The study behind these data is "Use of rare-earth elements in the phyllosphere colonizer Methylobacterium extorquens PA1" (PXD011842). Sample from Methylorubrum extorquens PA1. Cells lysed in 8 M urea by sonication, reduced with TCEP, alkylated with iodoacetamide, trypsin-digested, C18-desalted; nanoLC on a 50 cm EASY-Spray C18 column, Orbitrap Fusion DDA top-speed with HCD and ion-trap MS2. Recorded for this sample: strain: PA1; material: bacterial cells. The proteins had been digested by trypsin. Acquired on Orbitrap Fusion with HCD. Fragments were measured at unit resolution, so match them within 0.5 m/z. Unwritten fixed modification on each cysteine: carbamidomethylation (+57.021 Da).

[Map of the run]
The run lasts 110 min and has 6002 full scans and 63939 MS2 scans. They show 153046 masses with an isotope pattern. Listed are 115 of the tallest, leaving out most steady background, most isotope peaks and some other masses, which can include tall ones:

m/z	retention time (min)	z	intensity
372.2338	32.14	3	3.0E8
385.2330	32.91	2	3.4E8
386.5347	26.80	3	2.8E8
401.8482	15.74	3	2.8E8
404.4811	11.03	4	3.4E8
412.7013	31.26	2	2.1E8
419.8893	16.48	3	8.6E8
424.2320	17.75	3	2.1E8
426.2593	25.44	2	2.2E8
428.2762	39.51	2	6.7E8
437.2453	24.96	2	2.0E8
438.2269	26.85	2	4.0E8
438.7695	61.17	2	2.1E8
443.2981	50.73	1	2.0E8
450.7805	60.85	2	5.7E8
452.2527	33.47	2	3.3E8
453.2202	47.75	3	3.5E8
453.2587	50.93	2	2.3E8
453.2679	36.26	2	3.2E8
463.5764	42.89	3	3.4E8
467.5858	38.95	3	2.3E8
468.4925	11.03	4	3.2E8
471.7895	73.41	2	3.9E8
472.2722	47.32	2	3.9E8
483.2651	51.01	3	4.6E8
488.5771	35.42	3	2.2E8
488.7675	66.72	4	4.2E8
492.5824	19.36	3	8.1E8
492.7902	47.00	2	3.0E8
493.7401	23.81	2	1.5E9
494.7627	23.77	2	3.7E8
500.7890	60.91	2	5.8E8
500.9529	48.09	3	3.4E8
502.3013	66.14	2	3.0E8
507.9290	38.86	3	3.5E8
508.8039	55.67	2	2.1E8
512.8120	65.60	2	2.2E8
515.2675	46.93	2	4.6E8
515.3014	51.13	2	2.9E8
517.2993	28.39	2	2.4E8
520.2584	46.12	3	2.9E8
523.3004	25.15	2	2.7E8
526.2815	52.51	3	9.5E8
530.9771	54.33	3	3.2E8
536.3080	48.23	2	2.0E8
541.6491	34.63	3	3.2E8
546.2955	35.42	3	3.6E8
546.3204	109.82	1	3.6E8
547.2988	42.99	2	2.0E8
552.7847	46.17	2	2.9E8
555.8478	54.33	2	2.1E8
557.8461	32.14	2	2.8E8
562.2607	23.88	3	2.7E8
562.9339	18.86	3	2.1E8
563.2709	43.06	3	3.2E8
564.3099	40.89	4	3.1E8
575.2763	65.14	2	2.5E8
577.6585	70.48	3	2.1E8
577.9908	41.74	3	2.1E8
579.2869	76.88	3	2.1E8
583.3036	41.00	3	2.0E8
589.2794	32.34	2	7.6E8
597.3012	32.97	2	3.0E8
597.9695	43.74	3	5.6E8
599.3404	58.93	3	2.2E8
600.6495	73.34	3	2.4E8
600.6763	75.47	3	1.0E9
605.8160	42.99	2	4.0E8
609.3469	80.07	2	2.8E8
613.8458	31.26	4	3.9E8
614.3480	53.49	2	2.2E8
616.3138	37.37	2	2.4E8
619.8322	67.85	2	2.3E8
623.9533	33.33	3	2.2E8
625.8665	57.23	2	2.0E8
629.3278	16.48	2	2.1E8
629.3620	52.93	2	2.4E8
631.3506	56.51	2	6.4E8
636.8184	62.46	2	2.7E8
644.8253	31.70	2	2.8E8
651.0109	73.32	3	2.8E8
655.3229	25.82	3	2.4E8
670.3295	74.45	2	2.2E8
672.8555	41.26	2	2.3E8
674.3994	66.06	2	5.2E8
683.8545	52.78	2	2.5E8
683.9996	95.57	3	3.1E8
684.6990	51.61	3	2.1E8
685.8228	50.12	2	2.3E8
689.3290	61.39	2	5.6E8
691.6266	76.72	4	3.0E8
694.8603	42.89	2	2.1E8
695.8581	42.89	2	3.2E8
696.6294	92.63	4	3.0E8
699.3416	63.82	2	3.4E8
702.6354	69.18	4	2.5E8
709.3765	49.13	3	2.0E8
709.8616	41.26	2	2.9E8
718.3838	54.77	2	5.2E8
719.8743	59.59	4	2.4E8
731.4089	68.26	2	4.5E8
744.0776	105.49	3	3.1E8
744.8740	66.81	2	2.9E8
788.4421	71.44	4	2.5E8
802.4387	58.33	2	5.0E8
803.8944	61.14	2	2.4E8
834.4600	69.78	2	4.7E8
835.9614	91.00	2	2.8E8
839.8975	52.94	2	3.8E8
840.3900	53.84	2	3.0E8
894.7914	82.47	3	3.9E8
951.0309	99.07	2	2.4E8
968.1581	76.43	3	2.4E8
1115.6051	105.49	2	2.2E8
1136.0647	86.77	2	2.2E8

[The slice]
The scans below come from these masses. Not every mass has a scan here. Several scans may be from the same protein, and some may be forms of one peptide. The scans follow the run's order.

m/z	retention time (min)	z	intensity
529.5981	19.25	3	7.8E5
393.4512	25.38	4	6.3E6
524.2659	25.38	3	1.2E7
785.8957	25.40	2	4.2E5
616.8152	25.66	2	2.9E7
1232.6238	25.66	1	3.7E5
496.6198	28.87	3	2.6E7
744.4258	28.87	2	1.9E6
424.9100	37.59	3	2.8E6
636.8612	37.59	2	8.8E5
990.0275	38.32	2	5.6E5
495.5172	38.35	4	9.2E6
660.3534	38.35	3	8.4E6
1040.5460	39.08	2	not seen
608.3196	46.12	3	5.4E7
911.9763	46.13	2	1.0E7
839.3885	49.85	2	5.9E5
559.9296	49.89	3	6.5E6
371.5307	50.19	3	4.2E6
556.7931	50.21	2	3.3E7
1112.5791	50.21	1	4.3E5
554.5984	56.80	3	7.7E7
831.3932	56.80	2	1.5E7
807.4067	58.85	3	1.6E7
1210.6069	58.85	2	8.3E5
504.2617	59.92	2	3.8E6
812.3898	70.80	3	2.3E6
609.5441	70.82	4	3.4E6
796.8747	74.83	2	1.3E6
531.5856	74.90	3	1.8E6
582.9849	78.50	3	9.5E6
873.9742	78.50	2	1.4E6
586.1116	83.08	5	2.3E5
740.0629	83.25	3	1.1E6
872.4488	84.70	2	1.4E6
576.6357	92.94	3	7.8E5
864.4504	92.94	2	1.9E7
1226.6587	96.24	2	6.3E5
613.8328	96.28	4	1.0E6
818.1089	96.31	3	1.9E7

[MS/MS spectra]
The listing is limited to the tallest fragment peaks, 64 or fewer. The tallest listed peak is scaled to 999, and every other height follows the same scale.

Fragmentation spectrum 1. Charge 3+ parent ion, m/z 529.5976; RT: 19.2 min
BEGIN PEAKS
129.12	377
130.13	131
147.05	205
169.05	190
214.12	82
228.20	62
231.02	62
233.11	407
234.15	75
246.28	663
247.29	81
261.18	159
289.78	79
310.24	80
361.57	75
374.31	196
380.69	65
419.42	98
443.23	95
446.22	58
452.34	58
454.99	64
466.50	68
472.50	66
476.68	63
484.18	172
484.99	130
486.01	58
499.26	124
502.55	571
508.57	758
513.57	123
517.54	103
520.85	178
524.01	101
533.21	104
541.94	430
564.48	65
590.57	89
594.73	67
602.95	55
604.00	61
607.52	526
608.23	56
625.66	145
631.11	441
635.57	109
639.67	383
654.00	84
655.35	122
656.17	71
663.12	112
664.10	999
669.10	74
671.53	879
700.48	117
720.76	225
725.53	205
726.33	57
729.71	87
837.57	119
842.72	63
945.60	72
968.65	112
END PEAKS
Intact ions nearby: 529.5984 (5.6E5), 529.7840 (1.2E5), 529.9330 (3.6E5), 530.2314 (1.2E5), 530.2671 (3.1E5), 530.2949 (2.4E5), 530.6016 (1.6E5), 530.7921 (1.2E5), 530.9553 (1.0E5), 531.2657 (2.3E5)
Marked peaks: y1 = 147.05, y2 = 246.28, y6²⁺ = 380.69, y8 = 945.60, y9²⁺ = 541.94, y10²⁺ = 607.52, y11²⁺ = 664.10, y11³⁺ = 443.23, b2 = 261.18, b3 = 374.31, b11²⁺ = 671.53, y1-H2O = 129.12, y2-H2O = 228.20, a2 = 233.11, y12²⁺ or b12²⁺ = 720.76, precursor-H2O³⁺ = 524.01
Suggested sequence: M[Oxidation]LLMHANNREDVK (98%)

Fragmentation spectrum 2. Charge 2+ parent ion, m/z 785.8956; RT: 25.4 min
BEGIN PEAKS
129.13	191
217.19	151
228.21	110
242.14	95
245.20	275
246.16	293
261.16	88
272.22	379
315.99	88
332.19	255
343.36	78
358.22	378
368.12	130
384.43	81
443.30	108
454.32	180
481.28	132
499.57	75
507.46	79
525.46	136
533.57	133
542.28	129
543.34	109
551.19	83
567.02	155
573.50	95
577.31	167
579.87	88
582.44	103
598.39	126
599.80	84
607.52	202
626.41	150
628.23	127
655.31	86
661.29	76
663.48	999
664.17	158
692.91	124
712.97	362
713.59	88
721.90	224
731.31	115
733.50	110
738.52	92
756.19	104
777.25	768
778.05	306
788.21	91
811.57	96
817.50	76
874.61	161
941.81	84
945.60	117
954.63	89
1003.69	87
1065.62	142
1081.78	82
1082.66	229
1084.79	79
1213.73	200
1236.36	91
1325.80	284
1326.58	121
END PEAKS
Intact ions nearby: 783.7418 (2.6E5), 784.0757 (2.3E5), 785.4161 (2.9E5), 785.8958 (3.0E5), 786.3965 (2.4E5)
Relative to scan 1, the neutral mass is about 15.99 Da lighter. The peaks in common include scan 1's y2, y8, y10²⁺ and y11²⁺. Shifted by that mass, divided by the ion's charge: scan 1's b2 to 245.20, b3 to 358.22, b11²⁺ to 663.48.
Marked peaks: y2 = 246.16, y7 = 874.61, y8 = 945.60, y9 = 1082.66, y10 = 1213.73, y10²⁺ = 607.52, y11²⁺ = 664.17, b2 = 245.20, b3 = 358.22, b5 = 626.41, b7 = 811.57, b9 = 1081.78, b11 = 1325.80, b11²⁺ = 663.48, b12²⁺ = 712.97, y1-H2O = 129.13, y3-H2O = 343.36, y9-NH3 = 1065.62, a2 = 217.19, y2-H2O or b2-NH3 = 228.21, a5 or y10-H2O²⁺ = 598.39, precursor-H2O²⁺ = 777.25
Suggested sequence: MLLMHANNREDVK (99%)

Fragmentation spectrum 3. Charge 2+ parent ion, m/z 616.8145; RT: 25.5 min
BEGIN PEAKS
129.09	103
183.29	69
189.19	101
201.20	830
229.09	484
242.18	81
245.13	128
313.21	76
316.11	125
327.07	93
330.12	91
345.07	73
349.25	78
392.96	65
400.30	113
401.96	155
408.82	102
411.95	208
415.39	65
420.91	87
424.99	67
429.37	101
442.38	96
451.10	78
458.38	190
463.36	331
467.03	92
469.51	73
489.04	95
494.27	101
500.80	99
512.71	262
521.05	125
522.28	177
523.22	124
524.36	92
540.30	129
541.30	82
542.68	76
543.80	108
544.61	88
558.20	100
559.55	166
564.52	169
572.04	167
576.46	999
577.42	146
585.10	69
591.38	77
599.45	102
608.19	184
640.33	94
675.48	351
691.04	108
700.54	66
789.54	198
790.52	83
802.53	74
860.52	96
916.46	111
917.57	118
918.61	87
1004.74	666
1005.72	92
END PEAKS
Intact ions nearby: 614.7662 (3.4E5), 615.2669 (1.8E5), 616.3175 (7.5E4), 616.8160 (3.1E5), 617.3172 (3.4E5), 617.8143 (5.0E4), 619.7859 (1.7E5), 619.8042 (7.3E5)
Marked peaks: y3 = 349.25, y4 = 463.36, y5 = 576.46, y6 = 675.48, y7 = 789.54, y8 = 860.52, y9 = 917.57, y10 = 1004.74, b2 = 229.09, b3 = 316.11, b6-H2O = 540.30, b7-NH3 = 640.33, a2 = 201.20, precursor-H2O²⁺ = 608.19, y5+i = 577.42, y7+i = 790.52, y9+i = 918.61, y10+i = 1005.72
Suggested sequence: VESGANVINSSR (99%)

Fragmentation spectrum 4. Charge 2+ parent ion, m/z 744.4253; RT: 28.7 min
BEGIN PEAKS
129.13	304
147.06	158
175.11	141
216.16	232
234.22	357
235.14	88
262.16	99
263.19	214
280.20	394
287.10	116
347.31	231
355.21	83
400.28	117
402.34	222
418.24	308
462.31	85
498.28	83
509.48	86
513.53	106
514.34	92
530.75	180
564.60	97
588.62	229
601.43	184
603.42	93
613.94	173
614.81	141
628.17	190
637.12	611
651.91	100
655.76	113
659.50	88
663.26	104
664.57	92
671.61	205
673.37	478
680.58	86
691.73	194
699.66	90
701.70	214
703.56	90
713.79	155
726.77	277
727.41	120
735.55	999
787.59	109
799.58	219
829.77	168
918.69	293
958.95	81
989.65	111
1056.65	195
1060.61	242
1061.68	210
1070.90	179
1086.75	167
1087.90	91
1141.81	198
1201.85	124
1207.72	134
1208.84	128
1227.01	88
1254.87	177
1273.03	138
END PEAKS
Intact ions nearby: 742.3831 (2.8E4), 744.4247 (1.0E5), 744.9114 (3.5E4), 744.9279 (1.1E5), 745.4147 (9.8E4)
Marked peaks: y1 = 147.06, y2 = 234.22, y3 = 347.31, y4 = 418.24, y6 = 588.62, y7 = 701.70, y8 = 829.77, y9 = 958.95, y10 = 1086.75, y11 = 1201.85, y11²⁺ = 601.43, y12 = 1273.03, y12²⁺ = 637.12, b2 = 216.16, b3 = 287.10, b4 = 402.34, b6 = 659.50, b7 = 787.59, b10 = 1070.90, b11 = 1141.81, b12 = 1254.87, y1-H2O = 129.13, y5-H2O or b5-NH3 = 513.53, b12²⁺ or y12-H2O²⁺ = 628.17, precursor-H2O²⁺ = 735.55, y10+i = 1087.90
Suggested sequence: SKADQEKLGIALSK (99%)

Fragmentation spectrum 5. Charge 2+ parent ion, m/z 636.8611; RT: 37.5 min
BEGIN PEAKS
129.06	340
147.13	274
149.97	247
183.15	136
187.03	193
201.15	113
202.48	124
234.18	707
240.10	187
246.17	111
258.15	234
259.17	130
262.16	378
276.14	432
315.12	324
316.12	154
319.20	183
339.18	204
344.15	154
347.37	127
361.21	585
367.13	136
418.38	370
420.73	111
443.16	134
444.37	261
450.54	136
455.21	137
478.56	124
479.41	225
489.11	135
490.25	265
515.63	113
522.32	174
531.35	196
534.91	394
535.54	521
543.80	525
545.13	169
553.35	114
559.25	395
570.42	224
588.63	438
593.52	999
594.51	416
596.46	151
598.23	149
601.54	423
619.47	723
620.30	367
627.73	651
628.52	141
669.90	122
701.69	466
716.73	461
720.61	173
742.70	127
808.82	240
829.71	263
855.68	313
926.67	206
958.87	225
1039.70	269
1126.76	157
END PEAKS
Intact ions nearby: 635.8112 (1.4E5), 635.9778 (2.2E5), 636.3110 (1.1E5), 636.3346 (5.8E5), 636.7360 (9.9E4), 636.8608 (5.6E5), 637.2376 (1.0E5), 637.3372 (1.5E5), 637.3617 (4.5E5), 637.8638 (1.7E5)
Compared with scan 4, the neutral mass is about 215.13 Da lighter. Recurring here: scan 4's y2, y3, y4, y6, y7, y8, y9 and y11²⁺. Shifted by that mass: scan 4's b4 to 187.03 (b2 here), b6 to 444.37 (b4 here), b10 to 855.68 (b8 here), b11 to 926.67 (b9 here), b12 to 1039.70 (b10 here).
Marked peaks: y1 = 147.13, y2 = 234.18, y3 = 347.37, y4 = 418.38, y5 = 531.35, y6 = 588.63, y7 = 701.69, y8 = 829.71, y9 = 958.87, y10²⁺ = 543.80, y11²⁺ = 601.54, b2 = 187.03, b3 = 315.12, b4 = 444.37, b8 = 855.68, b9 = 926.67, b10 = 1039.70, b11 = 1126.76, y6-H2O = 570.42, precursor-H2O²⁺ = 627.73
Suggested sequence: ADQEKLGIALSK (99%)

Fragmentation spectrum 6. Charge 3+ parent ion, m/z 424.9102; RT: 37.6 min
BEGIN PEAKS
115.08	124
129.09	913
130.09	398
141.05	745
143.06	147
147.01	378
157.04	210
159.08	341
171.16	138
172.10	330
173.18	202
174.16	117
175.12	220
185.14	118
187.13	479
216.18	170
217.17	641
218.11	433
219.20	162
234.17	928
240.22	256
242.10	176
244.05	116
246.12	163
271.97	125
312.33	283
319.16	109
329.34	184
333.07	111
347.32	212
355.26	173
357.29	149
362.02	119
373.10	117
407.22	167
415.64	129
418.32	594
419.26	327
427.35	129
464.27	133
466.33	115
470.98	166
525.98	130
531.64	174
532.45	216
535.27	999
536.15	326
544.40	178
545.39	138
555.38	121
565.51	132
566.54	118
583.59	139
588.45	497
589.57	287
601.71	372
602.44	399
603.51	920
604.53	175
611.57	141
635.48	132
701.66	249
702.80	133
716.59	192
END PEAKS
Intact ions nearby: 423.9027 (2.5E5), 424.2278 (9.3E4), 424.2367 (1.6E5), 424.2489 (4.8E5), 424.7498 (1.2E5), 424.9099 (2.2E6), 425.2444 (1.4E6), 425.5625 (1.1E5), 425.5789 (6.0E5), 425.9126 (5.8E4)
Same neutral mass as scan 5, in a different charge state and at about the same time. Shared peaks include that scan's b2, y2, y3, y4, y6 and y11²⁺.
Marked peaks: y2 = 234.17, y3 = 347.32, y4 = 418.32, y6 = 588.45, y11²⁺ = 601.71, b2 = 187.13, y1-H2O = 129.09, y2-H2O = 216.18, a2 = 159.08
Suggested sequence: ADQEKLGIALSK (99%)

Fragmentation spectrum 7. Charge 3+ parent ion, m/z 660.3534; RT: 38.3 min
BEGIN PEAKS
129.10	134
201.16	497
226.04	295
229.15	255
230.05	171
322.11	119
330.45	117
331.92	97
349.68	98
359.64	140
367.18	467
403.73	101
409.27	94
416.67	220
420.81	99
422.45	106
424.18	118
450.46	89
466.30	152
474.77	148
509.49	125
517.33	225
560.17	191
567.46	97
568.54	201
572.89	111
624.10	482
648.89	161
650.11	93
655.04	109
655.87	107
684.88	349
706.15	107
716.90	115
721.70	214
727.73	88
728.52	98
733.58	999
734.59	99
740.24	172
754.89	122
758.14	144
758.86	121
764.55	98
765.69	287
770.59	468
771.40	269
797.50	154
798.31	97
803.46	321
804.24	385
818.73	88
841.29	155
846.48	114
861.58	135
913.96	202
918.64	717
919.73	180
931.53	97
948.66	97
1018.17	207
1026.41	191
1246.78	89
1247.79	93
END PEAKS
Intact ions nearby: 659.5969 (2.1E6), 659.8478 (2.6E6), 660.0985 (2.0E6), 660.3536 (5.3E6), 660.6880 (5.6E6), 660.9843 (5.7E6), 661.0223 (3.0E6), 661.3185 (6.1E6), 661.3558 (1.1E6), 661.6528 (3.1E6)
Marked peaks: y3 = 409.27, y6 = 733.58, y6²⁺ = 367.18, y8 = 918.64, b8 = 948.66, b8²⁺ = 474.77, b10²⁺ = 560.17, b11 = 1246.78, b11²⁺ = 624.10, a1 = 129.10, y7 or y15²⁺ = 861.58, y6+i = 734.59, y8+i = 919.73
Suggested sequence: RTYKVDANIGQPQVAYR (99%)

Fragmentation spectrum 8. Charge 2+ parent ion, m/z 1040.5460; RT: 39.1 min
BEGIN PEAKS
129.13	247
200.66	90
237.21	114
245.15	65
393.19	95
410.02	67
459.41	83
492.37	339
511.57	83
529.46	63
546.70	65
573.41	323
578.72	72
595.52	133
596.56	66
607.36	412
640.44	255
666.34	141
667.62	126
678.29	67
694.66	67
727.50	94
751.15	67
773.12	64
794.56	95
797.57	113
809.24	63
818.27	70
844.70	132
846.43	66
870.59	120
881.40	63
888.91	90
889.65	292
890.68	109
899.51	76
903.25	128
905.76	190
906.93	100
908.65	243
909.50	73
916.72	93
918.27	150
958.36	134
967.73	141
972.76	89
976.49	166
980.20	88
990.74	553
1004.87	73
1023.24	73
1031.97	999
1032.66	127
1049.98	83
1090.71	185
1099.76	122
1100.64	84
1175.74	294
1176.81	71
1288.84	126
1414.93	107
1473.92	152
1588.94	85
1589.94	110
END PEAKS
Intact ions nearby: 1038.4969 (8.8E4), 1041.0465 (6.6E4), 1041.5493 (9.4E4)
Marked peaks: y4 = 595.52, y5 = 666.34, y8 = 990.74, y10 = 1175.74, y11 = 1288.84, y13 = 1473.92, y14 = 1588.94, y15²⁺ = 844.70, y16²⁺ = 908.65, b3 = 393.19, b4 = 492.37, b5 = 607.36, b6 = 678.29, b8 = 905.76, b10 = 1090.71, b13 = 1414.93, b16²⁺ = 903.25, b17²⁺ = 967.73, y1-H2O = 129.13, y8-H2O = 972.76, y16-H2O²⁺ = 899.51, a2 = 237.21, precursor-H2O²⁺ = 1031.97, y4+i = 596.56, b8+i = 906.93, y10+i = 1176.81
Suggested sequence: TYKVDANIGQPQVAYREK (99%)

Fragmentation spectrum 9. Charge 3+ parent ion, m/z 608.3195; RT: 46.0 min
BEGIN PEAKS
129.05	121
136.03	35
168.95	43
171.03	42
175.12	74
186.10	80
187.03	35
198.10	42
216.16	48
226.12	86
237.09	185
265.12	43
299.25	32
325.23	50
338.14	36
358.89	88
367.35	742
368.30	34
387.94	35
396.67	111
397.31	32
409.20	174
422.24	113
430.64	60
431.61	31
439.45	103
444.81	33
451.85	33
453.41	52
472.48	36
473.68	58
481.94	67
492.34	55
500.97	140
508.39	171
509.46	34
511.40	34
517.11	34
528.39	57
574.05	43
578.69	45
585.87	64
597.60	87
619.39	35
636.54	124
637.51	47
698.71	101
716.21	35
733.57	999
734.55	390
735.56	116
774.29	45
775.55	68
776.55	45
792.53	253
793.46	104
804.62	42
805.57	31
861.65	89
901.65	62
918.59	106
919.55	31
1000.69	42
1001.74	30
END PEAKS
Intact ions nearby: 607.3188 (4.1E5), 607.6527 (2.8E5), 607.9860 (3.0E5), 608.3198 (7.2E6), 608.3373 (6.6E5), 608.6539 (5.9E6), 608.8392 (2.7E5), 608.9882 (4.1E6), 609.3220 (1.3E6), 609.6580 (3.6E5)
Relative to scan 7, the neutral mass is about 156.10 Da lighter. Shared peaks include scan 7's y3, y6, y6²⁺ and y8. Shifted by that mass, divided by the ion's charge: that scan's b8 to 792.53 (b7 here), b8²⁺ to 396.67 (b7²⁺ here), b10²⁺ to 481.94 (b9²⁺ here).
Marked peaks: y1 = 175.12, y2 = 338.14, y3 = 409.20, y4 = 508.39, y5 = 636.54, y6 = 733.57, y6²⁺ = 367.35, y8 = 918.59, y13²⁺ = 716.21, b2 = 265.12, b4 = 492.34, b7 = 792.53, b7²⁺ = 396.67, b8²⁺ = 453.41, b9²⁺ = 481.94, y5-NH3 = 619.39, b7-NH3 = 775.55, a2 = 237.09, y7 or y15²⁺ = 861.65, y4+i = 509.46, y5+i = 637.51, y6+i = 734.55, b7+i = 793.46, y8+i = 919.55
Suggested sequence: TYKVDANIGQPQVAYR (99%)

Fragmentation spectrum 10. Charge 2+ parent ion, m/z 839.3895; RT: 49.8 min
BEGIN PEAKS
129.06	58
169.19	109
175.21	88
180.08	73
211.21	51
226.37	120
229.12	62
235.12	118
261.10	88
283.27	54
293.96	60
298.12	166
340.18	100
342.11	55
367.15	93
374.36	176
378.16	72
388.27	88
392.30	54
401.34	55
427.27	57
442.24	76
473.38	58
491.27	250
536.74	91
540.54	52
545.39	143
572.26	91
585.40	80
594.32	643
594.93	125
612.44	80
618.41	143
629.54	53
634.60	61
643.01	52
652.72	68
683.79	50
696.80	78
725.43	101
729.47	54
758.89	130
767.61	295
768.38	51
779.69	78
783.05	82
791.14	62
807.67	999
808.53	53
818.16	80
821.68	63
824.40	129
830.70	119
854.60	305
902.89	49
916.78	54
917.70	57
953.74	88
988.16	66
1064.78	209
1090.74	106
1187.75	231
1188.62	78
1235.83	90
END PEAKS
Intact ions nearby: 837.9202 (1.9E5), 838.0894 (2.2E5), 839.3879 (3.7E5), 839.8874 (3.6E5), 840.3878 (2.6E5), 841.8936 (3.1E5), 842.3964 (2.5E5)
Marked peaks: y1 = 175.21, y7 = 854.60, y8 = 953.74, y9 = 1090.74, y10 = 1187.75, y10²⁺ = 594.32, y13²⁺ = 783.05, b2 = 261.10, b4 = 491.27, b6 = 725.43, b7 = 824.40, b4-H2O = 473.38, precursor-H2O²⁺ = 830.70, y10+i = 1188.62
Suggested sequence: IM[Oxidation]DDPHVGTITFCR (99%)

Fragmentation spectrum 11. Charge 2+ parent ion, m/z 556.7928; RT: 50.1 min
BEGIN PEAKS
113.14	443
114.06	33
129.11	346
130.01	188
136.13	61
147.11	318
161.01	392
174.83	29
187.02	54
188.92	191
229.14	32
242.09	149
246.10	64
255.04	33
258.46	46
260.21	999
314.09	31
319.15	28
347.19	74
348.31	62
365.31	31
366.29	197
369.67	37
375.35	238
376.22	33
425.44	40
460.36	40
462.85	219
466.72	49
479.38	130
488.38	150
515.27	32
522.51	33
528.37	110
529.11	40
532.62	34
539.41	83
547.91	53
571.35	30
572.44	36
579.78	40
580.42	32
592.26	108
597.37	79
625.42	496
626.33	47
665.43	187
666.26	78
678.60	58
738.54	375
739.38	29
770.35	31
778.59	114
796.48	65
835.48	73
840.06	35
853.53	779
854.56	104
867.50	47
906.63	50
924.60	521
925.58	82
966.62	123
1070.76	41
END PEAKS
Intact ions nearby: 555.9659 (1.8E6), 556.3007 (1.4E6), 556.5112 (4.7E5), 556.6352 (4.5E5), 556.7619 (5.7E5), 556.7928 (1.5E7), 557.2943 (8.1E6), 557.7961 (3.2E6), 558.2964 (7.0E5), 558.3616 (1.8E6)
Marked peaks: y1 = 147.11, y2 = 260.21, y5 = 625.42, y6 = 738.54, y7 = 867.50, y8 = 924.60, y8²⁺ = 462.85, y9²⁺ = 528.37, b2 = 188.92, b3 = 246.10, b8 = 853.53, b9 = 966.62, y1-H2O = 129.11, y2-H2O = 242.09, y8-H2O = 906.63, b8-H2O = 835.48, a2 = 161.01, a4 = 347.19, a5 = 460.36, a6 = 597.37, y3 or b4 = 375.35, y4 or b5 = 488.38, precursor-H2O²⁺ = 547.91, y5+i = 626.33, y6+i = 739.38, b8+i = 854.56, y8+i = 925.58
Suggested sequence: GMGELHLDIK (99%)

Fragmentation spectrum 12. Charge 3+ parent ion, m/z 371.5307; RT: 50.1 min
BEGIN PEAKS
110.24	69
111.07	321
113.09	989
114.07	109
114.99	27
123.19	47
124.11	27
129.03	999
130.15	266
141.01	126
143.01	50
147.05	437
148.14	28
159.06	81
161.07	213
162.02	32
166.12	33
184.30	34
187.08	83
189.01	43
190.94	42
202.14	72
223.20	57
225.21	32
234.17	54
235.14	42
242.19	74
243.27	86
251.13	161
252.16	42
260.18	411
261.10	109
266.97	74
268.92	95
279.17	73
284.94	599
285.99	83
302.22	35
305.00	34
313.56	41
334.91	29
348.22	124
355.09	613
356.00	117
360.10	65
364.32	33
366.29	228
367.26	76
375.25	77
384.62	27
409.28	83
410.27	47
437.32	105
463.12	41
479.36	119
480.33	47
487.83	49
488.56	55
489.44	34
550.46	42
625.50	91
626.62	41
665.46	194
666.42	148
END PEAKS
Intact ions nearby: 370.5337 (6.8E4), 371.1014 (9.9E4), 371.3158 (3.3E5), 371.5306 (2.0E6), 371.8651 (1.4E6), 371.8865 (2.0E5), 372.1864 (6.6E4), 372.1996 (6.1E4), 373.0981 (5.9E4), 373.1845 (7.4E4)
The same neutral mass as scan 11, in a different charge state and at about the same time. The peaks in common include scan 11's b2, y1, y2 and y5.
Marked peaks: y1 = 147.05, y2 = 260.18, y5 = 625.50, b2 = 189.01, y1-H2O = 129.03, y2-NH3 = 243.27, a2 = 161.07, imm H = 110.24, y5+i = 626.62
Suggested sequence: GMGELHLDIK (99%)

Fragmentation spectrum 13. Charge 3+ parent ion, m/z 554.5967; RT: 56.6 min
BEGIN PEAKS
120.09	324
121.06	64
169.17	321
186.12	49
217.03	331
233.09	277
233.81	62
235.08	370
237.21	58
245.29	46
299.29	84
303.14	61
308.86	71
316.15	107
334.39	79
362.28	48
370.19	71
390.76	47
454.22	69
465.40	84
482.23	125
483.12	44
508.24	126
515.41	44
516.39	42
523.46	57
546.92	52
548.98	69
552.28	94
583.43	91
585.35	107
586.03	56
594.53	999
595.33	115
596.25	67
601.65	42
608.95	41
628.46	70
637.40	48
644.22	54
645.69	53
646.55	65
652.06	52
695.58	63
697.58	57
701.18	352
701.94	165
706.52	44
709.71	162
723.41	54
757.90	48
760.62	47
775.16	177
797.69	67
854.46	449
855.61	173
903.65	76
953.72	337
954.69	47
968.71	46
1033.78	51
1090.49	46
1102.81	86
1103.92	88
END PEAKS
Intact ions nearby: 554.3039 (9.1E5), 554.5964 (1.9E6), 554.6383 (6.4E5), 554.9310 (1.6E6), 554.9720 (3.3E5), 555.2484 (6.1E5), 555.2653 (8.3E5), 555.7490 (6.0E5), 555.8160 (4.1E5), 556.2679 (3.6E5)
Compared with scan 10, this peptide measures about 16.00 Da lighter. The peaks in common include scan 10's y7, y8 and y10²⁺. Moved by the same mass, divided by the ion's charge: that scan's b2 to 245.29, y13²⁺ to 775.16.
Marked peaks: y3 = 482.23, y4 = 583.43, y6 = 797.69, y7 = 854.46, y8 = 953.72, y10²⁺ = 594.53, y11²⁺ = 652.06, y12²⁺ = 709.71, y13²⁺ = 775.16, b2 = 245.29, y3-NH3 = 465.40, y10-H2O²⁺ = 585.35, a2 = 217.03, imm F = 120.09, y3+i = 483.12, y7+i = 855.61, y8+i = 954.69
Suggested sequence: IMDDPHVGTITFCR (99%)

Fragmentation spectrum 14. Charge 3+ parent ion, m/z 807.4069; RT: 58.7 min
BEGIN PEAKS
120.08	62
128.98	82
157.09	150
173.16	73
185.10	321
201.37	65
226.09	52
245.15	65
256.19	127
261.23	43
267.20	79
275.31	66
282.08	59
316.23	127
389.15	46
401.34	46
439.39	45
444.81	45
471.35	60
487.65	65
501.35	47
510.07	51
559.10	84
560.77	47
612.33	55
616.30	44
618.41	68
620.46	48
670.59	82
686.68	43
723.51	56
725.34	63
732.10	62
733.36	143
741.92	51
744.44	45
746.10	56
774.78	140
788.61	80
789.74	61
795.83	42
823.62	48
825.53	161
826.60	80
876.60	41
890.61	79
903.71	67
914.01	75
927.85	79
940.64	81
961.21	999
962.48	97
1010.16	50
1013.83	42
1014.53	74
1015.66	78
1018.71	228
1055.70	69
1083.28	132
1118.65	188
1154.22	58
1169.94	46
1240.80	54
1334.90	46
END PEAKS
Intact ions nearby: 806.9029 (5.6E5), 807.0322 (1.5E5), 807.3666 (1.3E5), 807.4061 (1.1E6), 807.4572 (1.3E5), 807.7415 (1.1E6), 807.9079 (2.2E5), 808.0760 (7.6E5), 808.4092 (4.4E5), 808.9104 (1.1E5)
Marked peaks: y3 = 401.34, y3²⁺ = 201.37, y17²⁺ = 961.21, y18²⁺ = 1018.71, y19²⁺ = 1083.28, y20²⁺ = 1118.65, y21²⁺ = 1154.22, b2 = 185.10, b3 = 256.19, y5-H2O = 612.33, y6-NH3 = 670.59, y9-NH3 = 1014.53, a2 or y1-H2O = 157.09, imm F = 120.08
Suggested sequence: LAAEDPSFRVSTDQESGQTILR (90%)

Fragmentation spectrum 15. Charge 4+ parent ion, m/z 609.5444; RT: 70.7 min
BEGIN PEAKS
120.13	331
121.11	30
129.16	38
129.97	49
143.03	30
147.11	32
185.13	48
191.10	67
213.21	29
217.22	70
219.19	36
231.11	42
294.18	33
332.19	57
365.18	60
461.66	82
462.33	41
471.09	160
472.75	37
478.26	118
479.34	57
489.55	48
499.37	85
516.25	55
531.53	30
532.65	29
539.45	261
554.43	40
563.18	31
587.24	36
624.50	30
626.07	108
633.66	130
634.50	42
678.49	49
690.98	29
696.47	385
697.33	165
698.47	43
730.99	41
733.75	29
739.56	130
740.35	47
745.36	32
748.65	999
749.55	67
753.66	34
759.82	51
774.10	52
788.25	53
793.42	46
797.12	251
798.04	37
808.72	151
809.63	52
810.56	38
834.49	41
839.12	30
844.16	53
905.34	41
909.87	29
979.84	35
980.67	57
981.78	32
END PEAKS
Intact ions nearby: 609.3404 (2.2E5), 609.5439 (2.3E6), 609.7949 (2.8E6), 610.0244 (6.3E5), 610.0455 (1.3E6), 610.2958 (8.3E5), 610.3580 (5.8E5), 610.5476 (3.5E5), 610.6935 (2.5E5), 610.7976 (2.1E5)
Marked peaks: y1 = 147.11, y2 = 294.18, y3 = 365.18, y4 = 478.26, y6 = 696.47, b2 = 231.11, b9²⁺ = 539.45, b13²⁺ = 748.65, b13³⁺ = 499.37, y1-H2O = 129.16, b2-H2O = 213.21, b13-H2O²⁺ = 739.56, a3 = 332.19, y8²⁺ or b4-H2O = 471.09, y14²⁺ or b14²⁺ = 797.12, imm F = 120.13, y6+i = 697.33
Suggested sequence: TEEEVVRHPTDSDPFSMLAFK (99%)

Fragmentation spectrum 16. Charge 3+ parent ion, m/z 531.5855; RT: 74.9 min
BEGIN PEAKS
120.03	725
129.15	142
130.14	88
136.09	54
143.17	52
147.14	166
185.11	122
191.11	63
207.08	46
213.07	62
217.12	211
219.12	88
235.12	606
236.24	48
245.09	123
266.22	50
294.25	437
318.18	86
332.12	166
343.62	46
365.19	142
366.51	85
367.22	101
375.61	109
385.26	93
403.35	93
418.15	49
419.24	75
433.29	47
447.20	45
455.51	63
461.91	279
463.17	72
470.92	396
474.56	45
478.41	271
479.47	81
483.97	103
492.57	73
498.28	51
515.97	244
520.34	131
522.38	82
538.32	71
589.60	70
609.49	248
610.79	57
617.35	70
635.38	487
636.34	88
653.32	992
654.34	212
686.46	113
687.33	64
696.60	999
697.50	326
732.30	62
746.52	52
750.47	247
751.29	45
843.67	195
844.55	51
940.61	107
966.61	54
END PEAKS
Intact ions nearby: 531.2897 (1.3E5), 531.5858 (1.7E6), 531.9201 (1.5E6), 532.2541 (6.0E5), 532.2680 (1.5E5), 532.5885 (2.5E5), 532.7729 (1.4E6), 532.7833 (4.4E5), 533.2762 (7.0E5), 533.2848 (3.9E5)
Against scan 15, this peptide measures about 842.41 Da lighter. Shared peaks include scan 15's y1, y2, y3, y4 and y6.
Marked peaks: y1 = 147.14, y2 = 294.25, y3 = 365.19, y4 = 478.41, y5 = 609.49, y6 = 696.60, y7 = 843.67, y8 = 940.61, y8²⁺ = 470.92, b2 = 235.12, b5 = 538.32, b6 = 653.32, b7 = 750.47, b7²⁺ = 375.61, y1-H2O = 129.15, y8-H2O²⁺ = 461.91, b4-H2O = 433.29, b5-H2O = 520.34, b6-H2O = 635.38, b7-H2O = 732.30, b9-H2O²⁺ = 483.97, a2 = 207.08, b3-H2O or b6-H2O²⁺ = 318.18, imm F = 120.03, y4+i = 479.47, b6-H2O+i = 636.34, b6+i = 654.34, y6+i = 697.50, b7+i = 751.29, y7+i = 844.55
Suggested sequence: HPTDSDPFSMLAFK (99%)

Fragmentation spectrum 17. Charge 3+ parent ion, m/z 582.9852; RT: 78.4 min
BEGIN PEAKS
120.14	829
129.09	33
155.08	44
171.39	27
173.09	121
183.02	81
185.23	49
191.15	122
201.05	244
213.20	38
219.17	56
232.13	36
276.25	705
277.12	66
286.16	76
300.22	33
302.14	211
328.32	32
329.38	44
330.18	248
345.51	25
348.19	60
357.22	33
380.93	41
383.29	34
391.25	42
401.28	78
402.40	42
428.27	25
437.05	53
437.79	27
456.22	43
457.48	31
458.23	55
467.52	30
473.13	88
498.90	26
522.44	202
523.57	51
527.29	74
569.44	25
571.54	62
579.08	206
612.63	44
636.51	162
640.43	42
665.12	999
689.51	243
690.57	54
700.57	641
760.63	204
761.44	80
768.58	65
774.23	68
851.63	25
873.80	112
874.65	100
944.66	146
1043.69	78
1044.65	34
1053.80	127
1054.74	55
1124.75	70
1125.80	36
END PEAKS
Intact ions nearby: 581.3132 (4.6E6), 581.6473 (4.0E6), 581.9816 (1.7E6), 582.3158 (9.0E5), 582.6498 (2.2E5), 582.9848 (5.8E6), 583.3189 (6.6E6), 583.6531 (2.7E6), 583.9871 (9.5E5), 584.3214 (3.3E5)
Marked peaks: y2 = 276.25, y3 = 391.25, y6 = 689.51, y7 = 760.63, y8 = 873.80, y9 = 944.66, y9²⁺ = 473.13, y10 = 1043.69, y10²⁺ = 522.44, y11²⁺ = 579.08, y12²⁺ = 636.51, y13²⁺ = 665.12, y14²⁺ = 700.57, y15²⁺ = 774.23, b2 = 201.05, b3 = 348.19, b3-H2O = 330.18, b4-H2O = 401.28, b5-H2O = 458.23, a2 = 173.09, imm F = 120.14, y6+i = 690.57, y7+i = 761.44, y10+i = 1044.65
Suggested sequence: EAFAGDIVALAGLKDTR (99%)

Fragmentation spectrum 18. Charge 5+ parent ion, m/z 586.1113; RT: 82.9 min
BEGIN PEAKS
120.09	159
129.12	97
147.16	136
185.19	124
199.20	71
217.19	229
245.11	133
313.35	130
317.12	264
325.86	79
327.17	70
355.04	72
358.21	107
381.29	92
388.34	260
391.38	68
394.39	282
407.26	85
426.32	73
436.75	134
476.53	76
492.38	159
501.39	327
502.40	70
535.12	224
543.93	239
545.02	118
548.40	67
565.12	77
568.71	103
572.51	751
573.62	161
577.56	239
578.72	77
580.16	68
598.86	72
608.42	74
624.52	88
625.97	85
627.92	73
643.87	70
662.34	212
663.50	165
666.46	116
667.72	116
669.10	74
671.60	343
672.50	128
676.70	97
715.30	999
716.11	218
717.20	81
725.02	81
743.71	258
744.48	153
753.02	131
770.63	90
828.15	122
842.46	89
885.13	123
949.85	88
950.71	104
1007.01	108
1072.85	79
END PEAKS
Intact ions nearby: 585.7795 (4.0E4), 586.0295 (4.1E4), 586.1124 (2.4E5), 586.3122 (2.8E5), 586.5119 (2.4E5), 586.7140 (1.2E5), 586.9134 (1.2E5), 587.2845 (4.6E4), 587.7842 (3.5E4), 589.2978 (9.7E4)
Marked peaks: y1 = 147.16, y3 = 317.12, y4 = 388.34, y5 = 501.39, y6 = 572.51, y7 = 671.60, b2 = 245.11, b3 = 358.21, b16²⁺ = 950.71, b19³⁺ = 715.30, b20³⁺ = 753.02, y1-H2O = 129.12, b5-H2O = 608.42, a2 = 217.19, imm F = 120.09, y5+i = 502.40, y6+i = 573.62, y7+i = 672.50
Suggested sequence: MLLMHANNREDVKEAFAGDIVALAGLK (99%)

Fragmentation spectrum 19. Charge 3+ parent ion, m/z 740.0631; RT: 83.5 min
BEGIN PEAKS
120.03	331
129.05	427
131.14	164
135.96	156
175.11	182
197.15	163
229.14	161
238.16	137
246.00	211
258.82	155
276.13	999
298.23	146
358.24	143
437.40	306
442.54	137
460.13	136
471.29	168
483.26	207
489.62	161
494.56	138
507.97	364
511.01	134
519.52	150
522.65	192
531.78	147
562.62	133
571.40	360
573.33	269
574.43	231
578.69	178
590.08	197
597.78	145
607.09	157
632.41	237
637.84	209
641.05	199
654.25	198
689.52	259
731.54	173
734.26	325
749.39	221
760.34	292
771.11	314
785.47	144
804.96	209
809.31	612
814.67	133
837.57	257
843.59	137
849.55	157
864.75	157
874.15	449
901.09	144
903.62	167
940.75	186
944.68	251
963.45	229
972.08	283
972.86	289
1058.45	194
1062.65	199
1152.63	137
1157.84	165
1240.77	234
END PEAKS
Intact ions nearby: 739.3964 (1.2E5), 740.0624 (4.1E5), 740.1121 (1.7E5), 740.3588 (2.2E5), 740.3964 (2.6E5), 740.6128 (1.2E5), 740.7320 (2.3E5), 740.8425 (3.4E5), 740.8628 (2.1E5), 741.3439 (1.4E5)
Relative to scan 17, this peptide measures about 471.23 Da heavier. Shared peaks include scan 17's y2, y6, y7 and y9.
Marked peaks: y1 = 175.11, y2 = 276.13, y4 = 519.52, y5 = 632.41, y6 = 689.52, y7 = 760.34, y8²⁺ = 437.40, y9 = 944.68, y16²⁺ = 809.31, y17²⁺ = 874.15, b10 = 1062.65, b10²⁺ = 531.78, b12²⁺ = 637.84, b19²⁺ = 972.08, b6-H2O = 654.25, a5 = 573.33, y10²⁺ or b10-H2O²⁺ = 522.65, precursor-H2O³⁺ = 734.26, imm F = 120.03
Suggested sequence: EDVKEAFAGDIVALAGLKDTR (99%)

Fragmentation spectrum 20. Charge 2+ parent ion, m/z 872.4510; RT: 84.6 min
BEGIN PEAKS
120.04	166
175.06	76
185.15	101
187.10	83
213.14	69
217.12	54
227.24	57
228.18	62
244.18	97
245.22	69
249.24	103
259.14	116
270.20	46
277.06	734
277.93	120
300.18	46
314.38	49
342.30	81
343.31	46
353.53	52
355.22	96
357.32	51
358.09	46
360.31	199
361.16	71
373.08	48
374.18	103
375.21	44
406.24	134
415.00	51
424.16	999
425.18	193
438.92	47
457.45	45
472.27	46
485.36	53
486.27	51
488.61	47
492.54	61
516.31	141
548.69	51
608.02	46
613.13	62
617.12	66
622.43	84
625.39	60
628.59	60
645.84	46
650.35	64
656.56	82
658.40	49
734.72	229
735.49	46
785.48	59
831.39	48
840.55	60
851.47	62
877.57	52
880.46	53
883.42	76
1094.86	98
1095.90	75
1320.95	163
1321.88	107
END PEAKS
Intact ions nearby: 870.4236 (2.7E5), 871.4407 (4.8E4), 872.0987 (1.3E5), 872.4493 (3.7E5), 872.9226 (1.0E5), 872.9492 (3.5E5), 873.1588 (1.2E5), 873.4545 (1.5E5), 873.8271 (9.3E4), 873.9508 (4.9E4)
Marked peaks: y2 = 244.18, y4 = 472.27, y6 = 656.56, y7 = 785.48, y10 = 1094.86, y12 = 1320.95, y13²⁺ = 734.72, b2 = 277.06, b3 = 424.16, b5 = 650.35, y2-NH3 = 227.24, y3-H2O = 355.22, y8-H2O = 880.46, b2-H2O = 259.14, b3-H2O = 406.24, a2 = 249.24, a5 = 622.43, b3+i = 425.18, y10+i = 1095.90, y12+i = 1321.88
Suggested sequence: M[Oxidation]EFPEPVIEIAVEPK (99%)

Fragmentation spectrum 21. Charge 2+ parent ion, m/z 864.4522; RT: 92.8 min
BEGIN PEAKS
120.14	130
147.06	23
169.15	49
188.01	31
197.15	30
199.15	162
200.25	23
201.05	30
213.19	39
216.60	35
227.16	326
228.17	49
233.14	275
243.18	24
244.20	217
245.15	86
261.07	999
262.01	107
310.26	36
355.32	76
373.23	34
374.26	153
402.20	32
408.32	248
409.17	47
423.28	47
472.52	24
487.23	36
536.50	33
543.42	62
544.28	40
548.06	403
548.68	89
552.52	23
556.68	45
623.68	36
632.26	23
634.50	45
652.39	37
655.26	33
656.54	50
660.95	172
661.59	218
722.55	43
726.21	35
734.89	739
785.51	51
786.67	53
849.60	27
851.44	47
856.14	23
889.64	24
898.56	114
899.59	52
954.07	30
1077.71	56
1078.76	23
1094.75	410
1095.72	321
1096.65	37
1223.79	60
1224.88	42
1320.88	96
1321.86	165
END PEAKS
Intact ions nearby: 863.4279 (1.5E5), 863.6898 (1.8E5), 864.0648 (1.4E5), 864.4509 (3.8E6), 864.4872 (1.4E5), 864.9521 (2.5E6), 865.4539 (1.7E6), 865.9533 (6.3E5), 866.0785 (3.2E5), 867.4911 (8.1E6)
Against scan 20, the neutral mass is about 16.00 Da lighter. Recurring here: that scan's y2, y4, y6, y7, y10, y12 and y13²⁺. Shifted by that mass: that scan's b2 to 261.07, b3 to 408.32, b5 to 634.50.
Marked peaks: y1 = 147.06, y2 = 244.20, y3 = 373.23, y4 = 472.52, y5 = 543.42, y6 = 656.54, y7 = 785.51, y8 = 898.56, y10 = 1094.75, y10²⁺ = 548.06, y11 = 1223.79, y12 = 1320.88, y12²⁺ = 660.95, y13²⁺ = 734.89, b2 = 261.07, b3 = 408.32, b5 = 634.50, y2-NH3 = 227.16, y3-H2O = 355.32, y10-NH3 = 1077.71, b2-H2O = 243.18, b4-H2O = 487.23, a2 = 233.14, imm F = 120.14, b3+i = 409.17, y8+i = 899.59, y10-NH3+i = 1078.76, y10+i = 1095.72, y11+i = 1224.88
Suggested sequence: MEFPEPVIEIAVEPK (99%)

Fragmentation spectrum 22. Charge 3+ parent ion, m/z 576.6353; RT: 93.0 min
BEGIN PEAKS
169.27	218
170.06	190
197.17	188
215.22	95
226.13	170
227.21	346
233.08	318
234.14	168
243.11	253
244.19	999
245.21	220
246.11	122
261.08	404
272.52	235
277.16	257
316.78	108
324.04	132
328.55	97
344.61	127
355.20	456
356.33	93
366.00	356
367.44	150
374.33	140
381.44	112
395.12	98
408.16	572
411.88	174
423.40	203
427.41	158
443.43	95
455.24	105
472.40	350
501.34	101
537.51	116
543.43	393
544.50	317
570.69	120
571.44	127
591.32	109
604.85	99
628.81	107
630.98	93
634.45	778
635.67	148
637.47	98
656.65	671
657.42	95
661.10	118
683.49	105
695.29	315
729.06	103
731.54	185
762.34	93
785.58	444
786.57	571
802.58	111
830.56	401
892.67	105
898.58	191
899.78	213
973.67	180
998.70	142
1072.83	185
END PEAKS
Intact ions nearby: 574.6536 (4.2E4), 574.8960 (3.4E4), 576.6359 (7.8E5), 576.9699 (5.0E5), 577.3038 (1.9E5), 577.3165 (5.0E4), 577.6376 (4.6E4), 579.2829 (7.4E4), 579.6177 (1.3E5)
The same neutral mass as scan 21, at another charge and at about the same time. Shared peaks include that scan's b5, y2, y4, y5, y6, y7, y8 and y12²⁺.
Marked peaks: y2 = 244.19, y4 = 472.40, y5 = 543.43, y5²⁺ = 272.52, y6 = 656.65, y7 = 785.58, y8 = 898.58, y12²⁺ = 661.10, b2 = 261.08, b3 = 408.16, b5 = 634.45, b6 = 731.54, b7 = 830.56, b11²⁺ = 628.81, b2-H2O = 243.11, a2 = 233.08
Suggested sequence: MEFPEPVIEIAVEPK (99%)

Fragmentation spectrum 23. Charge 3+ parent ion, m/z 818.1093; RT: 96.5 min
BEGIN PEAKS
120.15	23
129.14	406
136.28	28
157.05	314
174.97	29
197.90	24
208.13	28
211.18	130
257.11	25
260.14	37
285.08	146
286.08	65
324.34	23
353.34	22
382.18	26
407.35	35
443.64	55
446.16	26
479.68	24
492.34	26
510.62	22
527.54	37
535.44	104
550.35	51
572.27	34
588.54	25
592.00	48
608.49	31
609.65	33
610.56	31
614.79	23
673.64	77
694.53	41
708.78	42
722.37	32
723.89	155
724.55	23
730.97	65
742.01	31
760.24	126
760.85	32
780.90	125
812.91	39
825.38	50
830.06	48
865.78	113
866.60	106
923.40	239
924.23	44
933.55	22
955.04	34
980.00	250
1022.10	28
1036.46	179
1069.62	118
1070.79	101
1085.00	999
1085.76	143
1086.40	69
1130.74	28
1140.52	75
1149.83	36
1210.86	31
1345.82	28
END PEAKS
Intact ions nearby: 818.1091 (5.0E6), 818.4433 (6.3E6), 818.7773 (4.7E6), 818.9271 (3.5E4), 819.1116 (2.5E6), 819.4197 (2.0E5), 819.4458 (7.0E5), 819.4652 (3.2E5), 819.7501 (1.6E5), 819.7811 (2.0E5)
Marked peaks: y2 = 260.14, y4 = 446.16, y10 = 1069.62, y10²⁺ = 535.44, y11²⁺ = 592.00, y12 = 1345.82, y12²⁺ = 673.64, y13²⁺ = 730.97, y14²⁺ = 780.90, y15²⁺ = 830.06, y16²⁺ = 865.78, y17²⁺ = 923.40, y18²⁺ = 980.00, y19²⁺ = 1036.46, y20²⁺ = 1085.00, b2 = 157.05, b3 = 285.08, b4 = 382.18, b6 = 608.49, y21-H2O³⁺ = 760.24, a3 = 257.11, a2 or y1-H2O = 129.14, y10+i = 1070.79
Suggested sequence: GVQPLLDAVVDYLPSPADRGEIK (99%)

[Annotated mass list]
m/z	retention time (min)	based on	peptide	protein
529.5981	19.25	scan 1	M[Oxidation]LLMHANNREDVK	fusA
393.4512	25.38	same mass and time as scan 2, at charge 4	MLLMHANNREDVK	fusA
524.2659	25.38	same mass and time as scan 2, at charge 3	MLLMHANNREDVK	fusA
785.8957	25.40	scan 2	MLLMHANNREDVK	fusA
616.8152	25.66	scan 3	VESGANVINSSR	fusA
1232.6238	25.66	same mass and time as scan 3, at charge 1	VESGANVINSSR	fusA
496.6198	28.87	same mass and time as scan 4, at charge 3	SKADQEKLGIALSK	fusA
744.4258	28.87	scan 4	SKADQEKLGIALSK	fusA
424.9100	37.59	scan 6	ADQEKLGIALSK	fusA
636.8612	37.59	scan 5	ADQEKLGIALSK	fusA
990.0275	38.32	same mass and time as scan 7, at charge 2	RTYKVDANIGQPQVAYR	fusA
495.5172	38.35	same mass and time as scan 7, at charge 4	RTYKVDANIGQPQVAYR	fusA
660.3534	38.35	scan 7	RTYKVDANIGQPQVAYR	fusA
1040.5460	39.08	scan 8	TYKVDANIGQPQVAYREK	fusA
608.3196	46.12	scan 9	TYKVDANIGQPQVAYR	fusA
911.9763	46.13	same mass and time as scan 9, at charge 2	TYKVDANIGQPQVAYR	fusA
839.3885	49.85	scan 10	IM[Oxidation]DDPHVGTITFCR	fusA
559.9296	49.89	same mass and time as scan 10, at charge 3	IM[Oxidation]DDPHVGTITFCR	fusA
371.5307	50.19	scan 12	GMGELHLDIK	fusA
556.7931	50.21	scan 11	GMGELHLDIK	fusA
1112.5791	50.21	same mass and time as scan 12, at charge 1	GMGELHLDIK	fusA
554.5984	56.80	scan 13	IMDDPHVGTITFCR	fusA
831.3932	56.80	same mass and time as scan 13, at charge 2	IMDDPHVGTITFCR	fusA
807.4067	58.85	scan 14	LAAEDPSFRVSTDQESGQTILR	fusA
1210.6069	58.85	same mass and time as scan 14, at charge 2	LAAEDPSFRVSTDQESGQTILR	fusA
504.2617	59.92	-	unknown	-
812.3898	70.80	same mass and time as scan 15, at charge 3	TEEEVVRHPTDSDPFSMLAFK	fusA
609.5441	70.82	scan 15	TEEEVVRHPTDSDPFSMLAFK	fusA
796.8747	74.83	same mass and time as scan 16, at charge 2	HPTDSDPFSMLAFK	fusA
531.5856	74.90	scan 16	HPTDSDPFSMLAFK	fusA
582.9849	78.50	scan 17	EAFAGDIVALAGLKDTR	fusA
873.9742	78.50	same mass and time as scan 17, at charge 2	EAFAGDIVALAGLKDTR	fusA
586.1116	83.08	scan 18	MLLMHANNREDVKEAFAGDIVALAGLK	fusA
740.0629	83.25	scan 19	EDVKEAFAGDIVALAGLKDTR	fusA
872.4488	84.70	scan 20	M[Oxidation]EFPEPVIEIAVEPK	fusA
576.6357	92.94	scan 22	MEFPEPVIEIAVEPK	fusA
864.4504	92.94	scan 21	MEFPEPVIEIAVEPK	fusA
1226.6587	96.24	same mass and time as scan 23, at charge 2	GVQPLLDAVVDYLPSPADRGEIK	fusA
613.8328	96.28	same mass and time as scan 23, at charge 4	GVQPLLDAVVDYLPSPADRGEIK	fusA
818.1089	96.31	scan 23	GVQPLLDAVVDYLPSPADRGEIK	fusA

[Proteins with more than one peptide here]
- Scans 1, 2, 3, 4, 5, 6, 7, 8, 9, 10, 11, 12, 13, 14, 15, 16, 17, 18, 19, 20, 21, 22 and 23: 17 peptides of Elongation factor G (fusA, A9W4P8, Methylorubrum extorquens). These scans cover residues 267-289, 295-329, 335-346, 355-384, 401-461 and 467-485 of its 691 residues.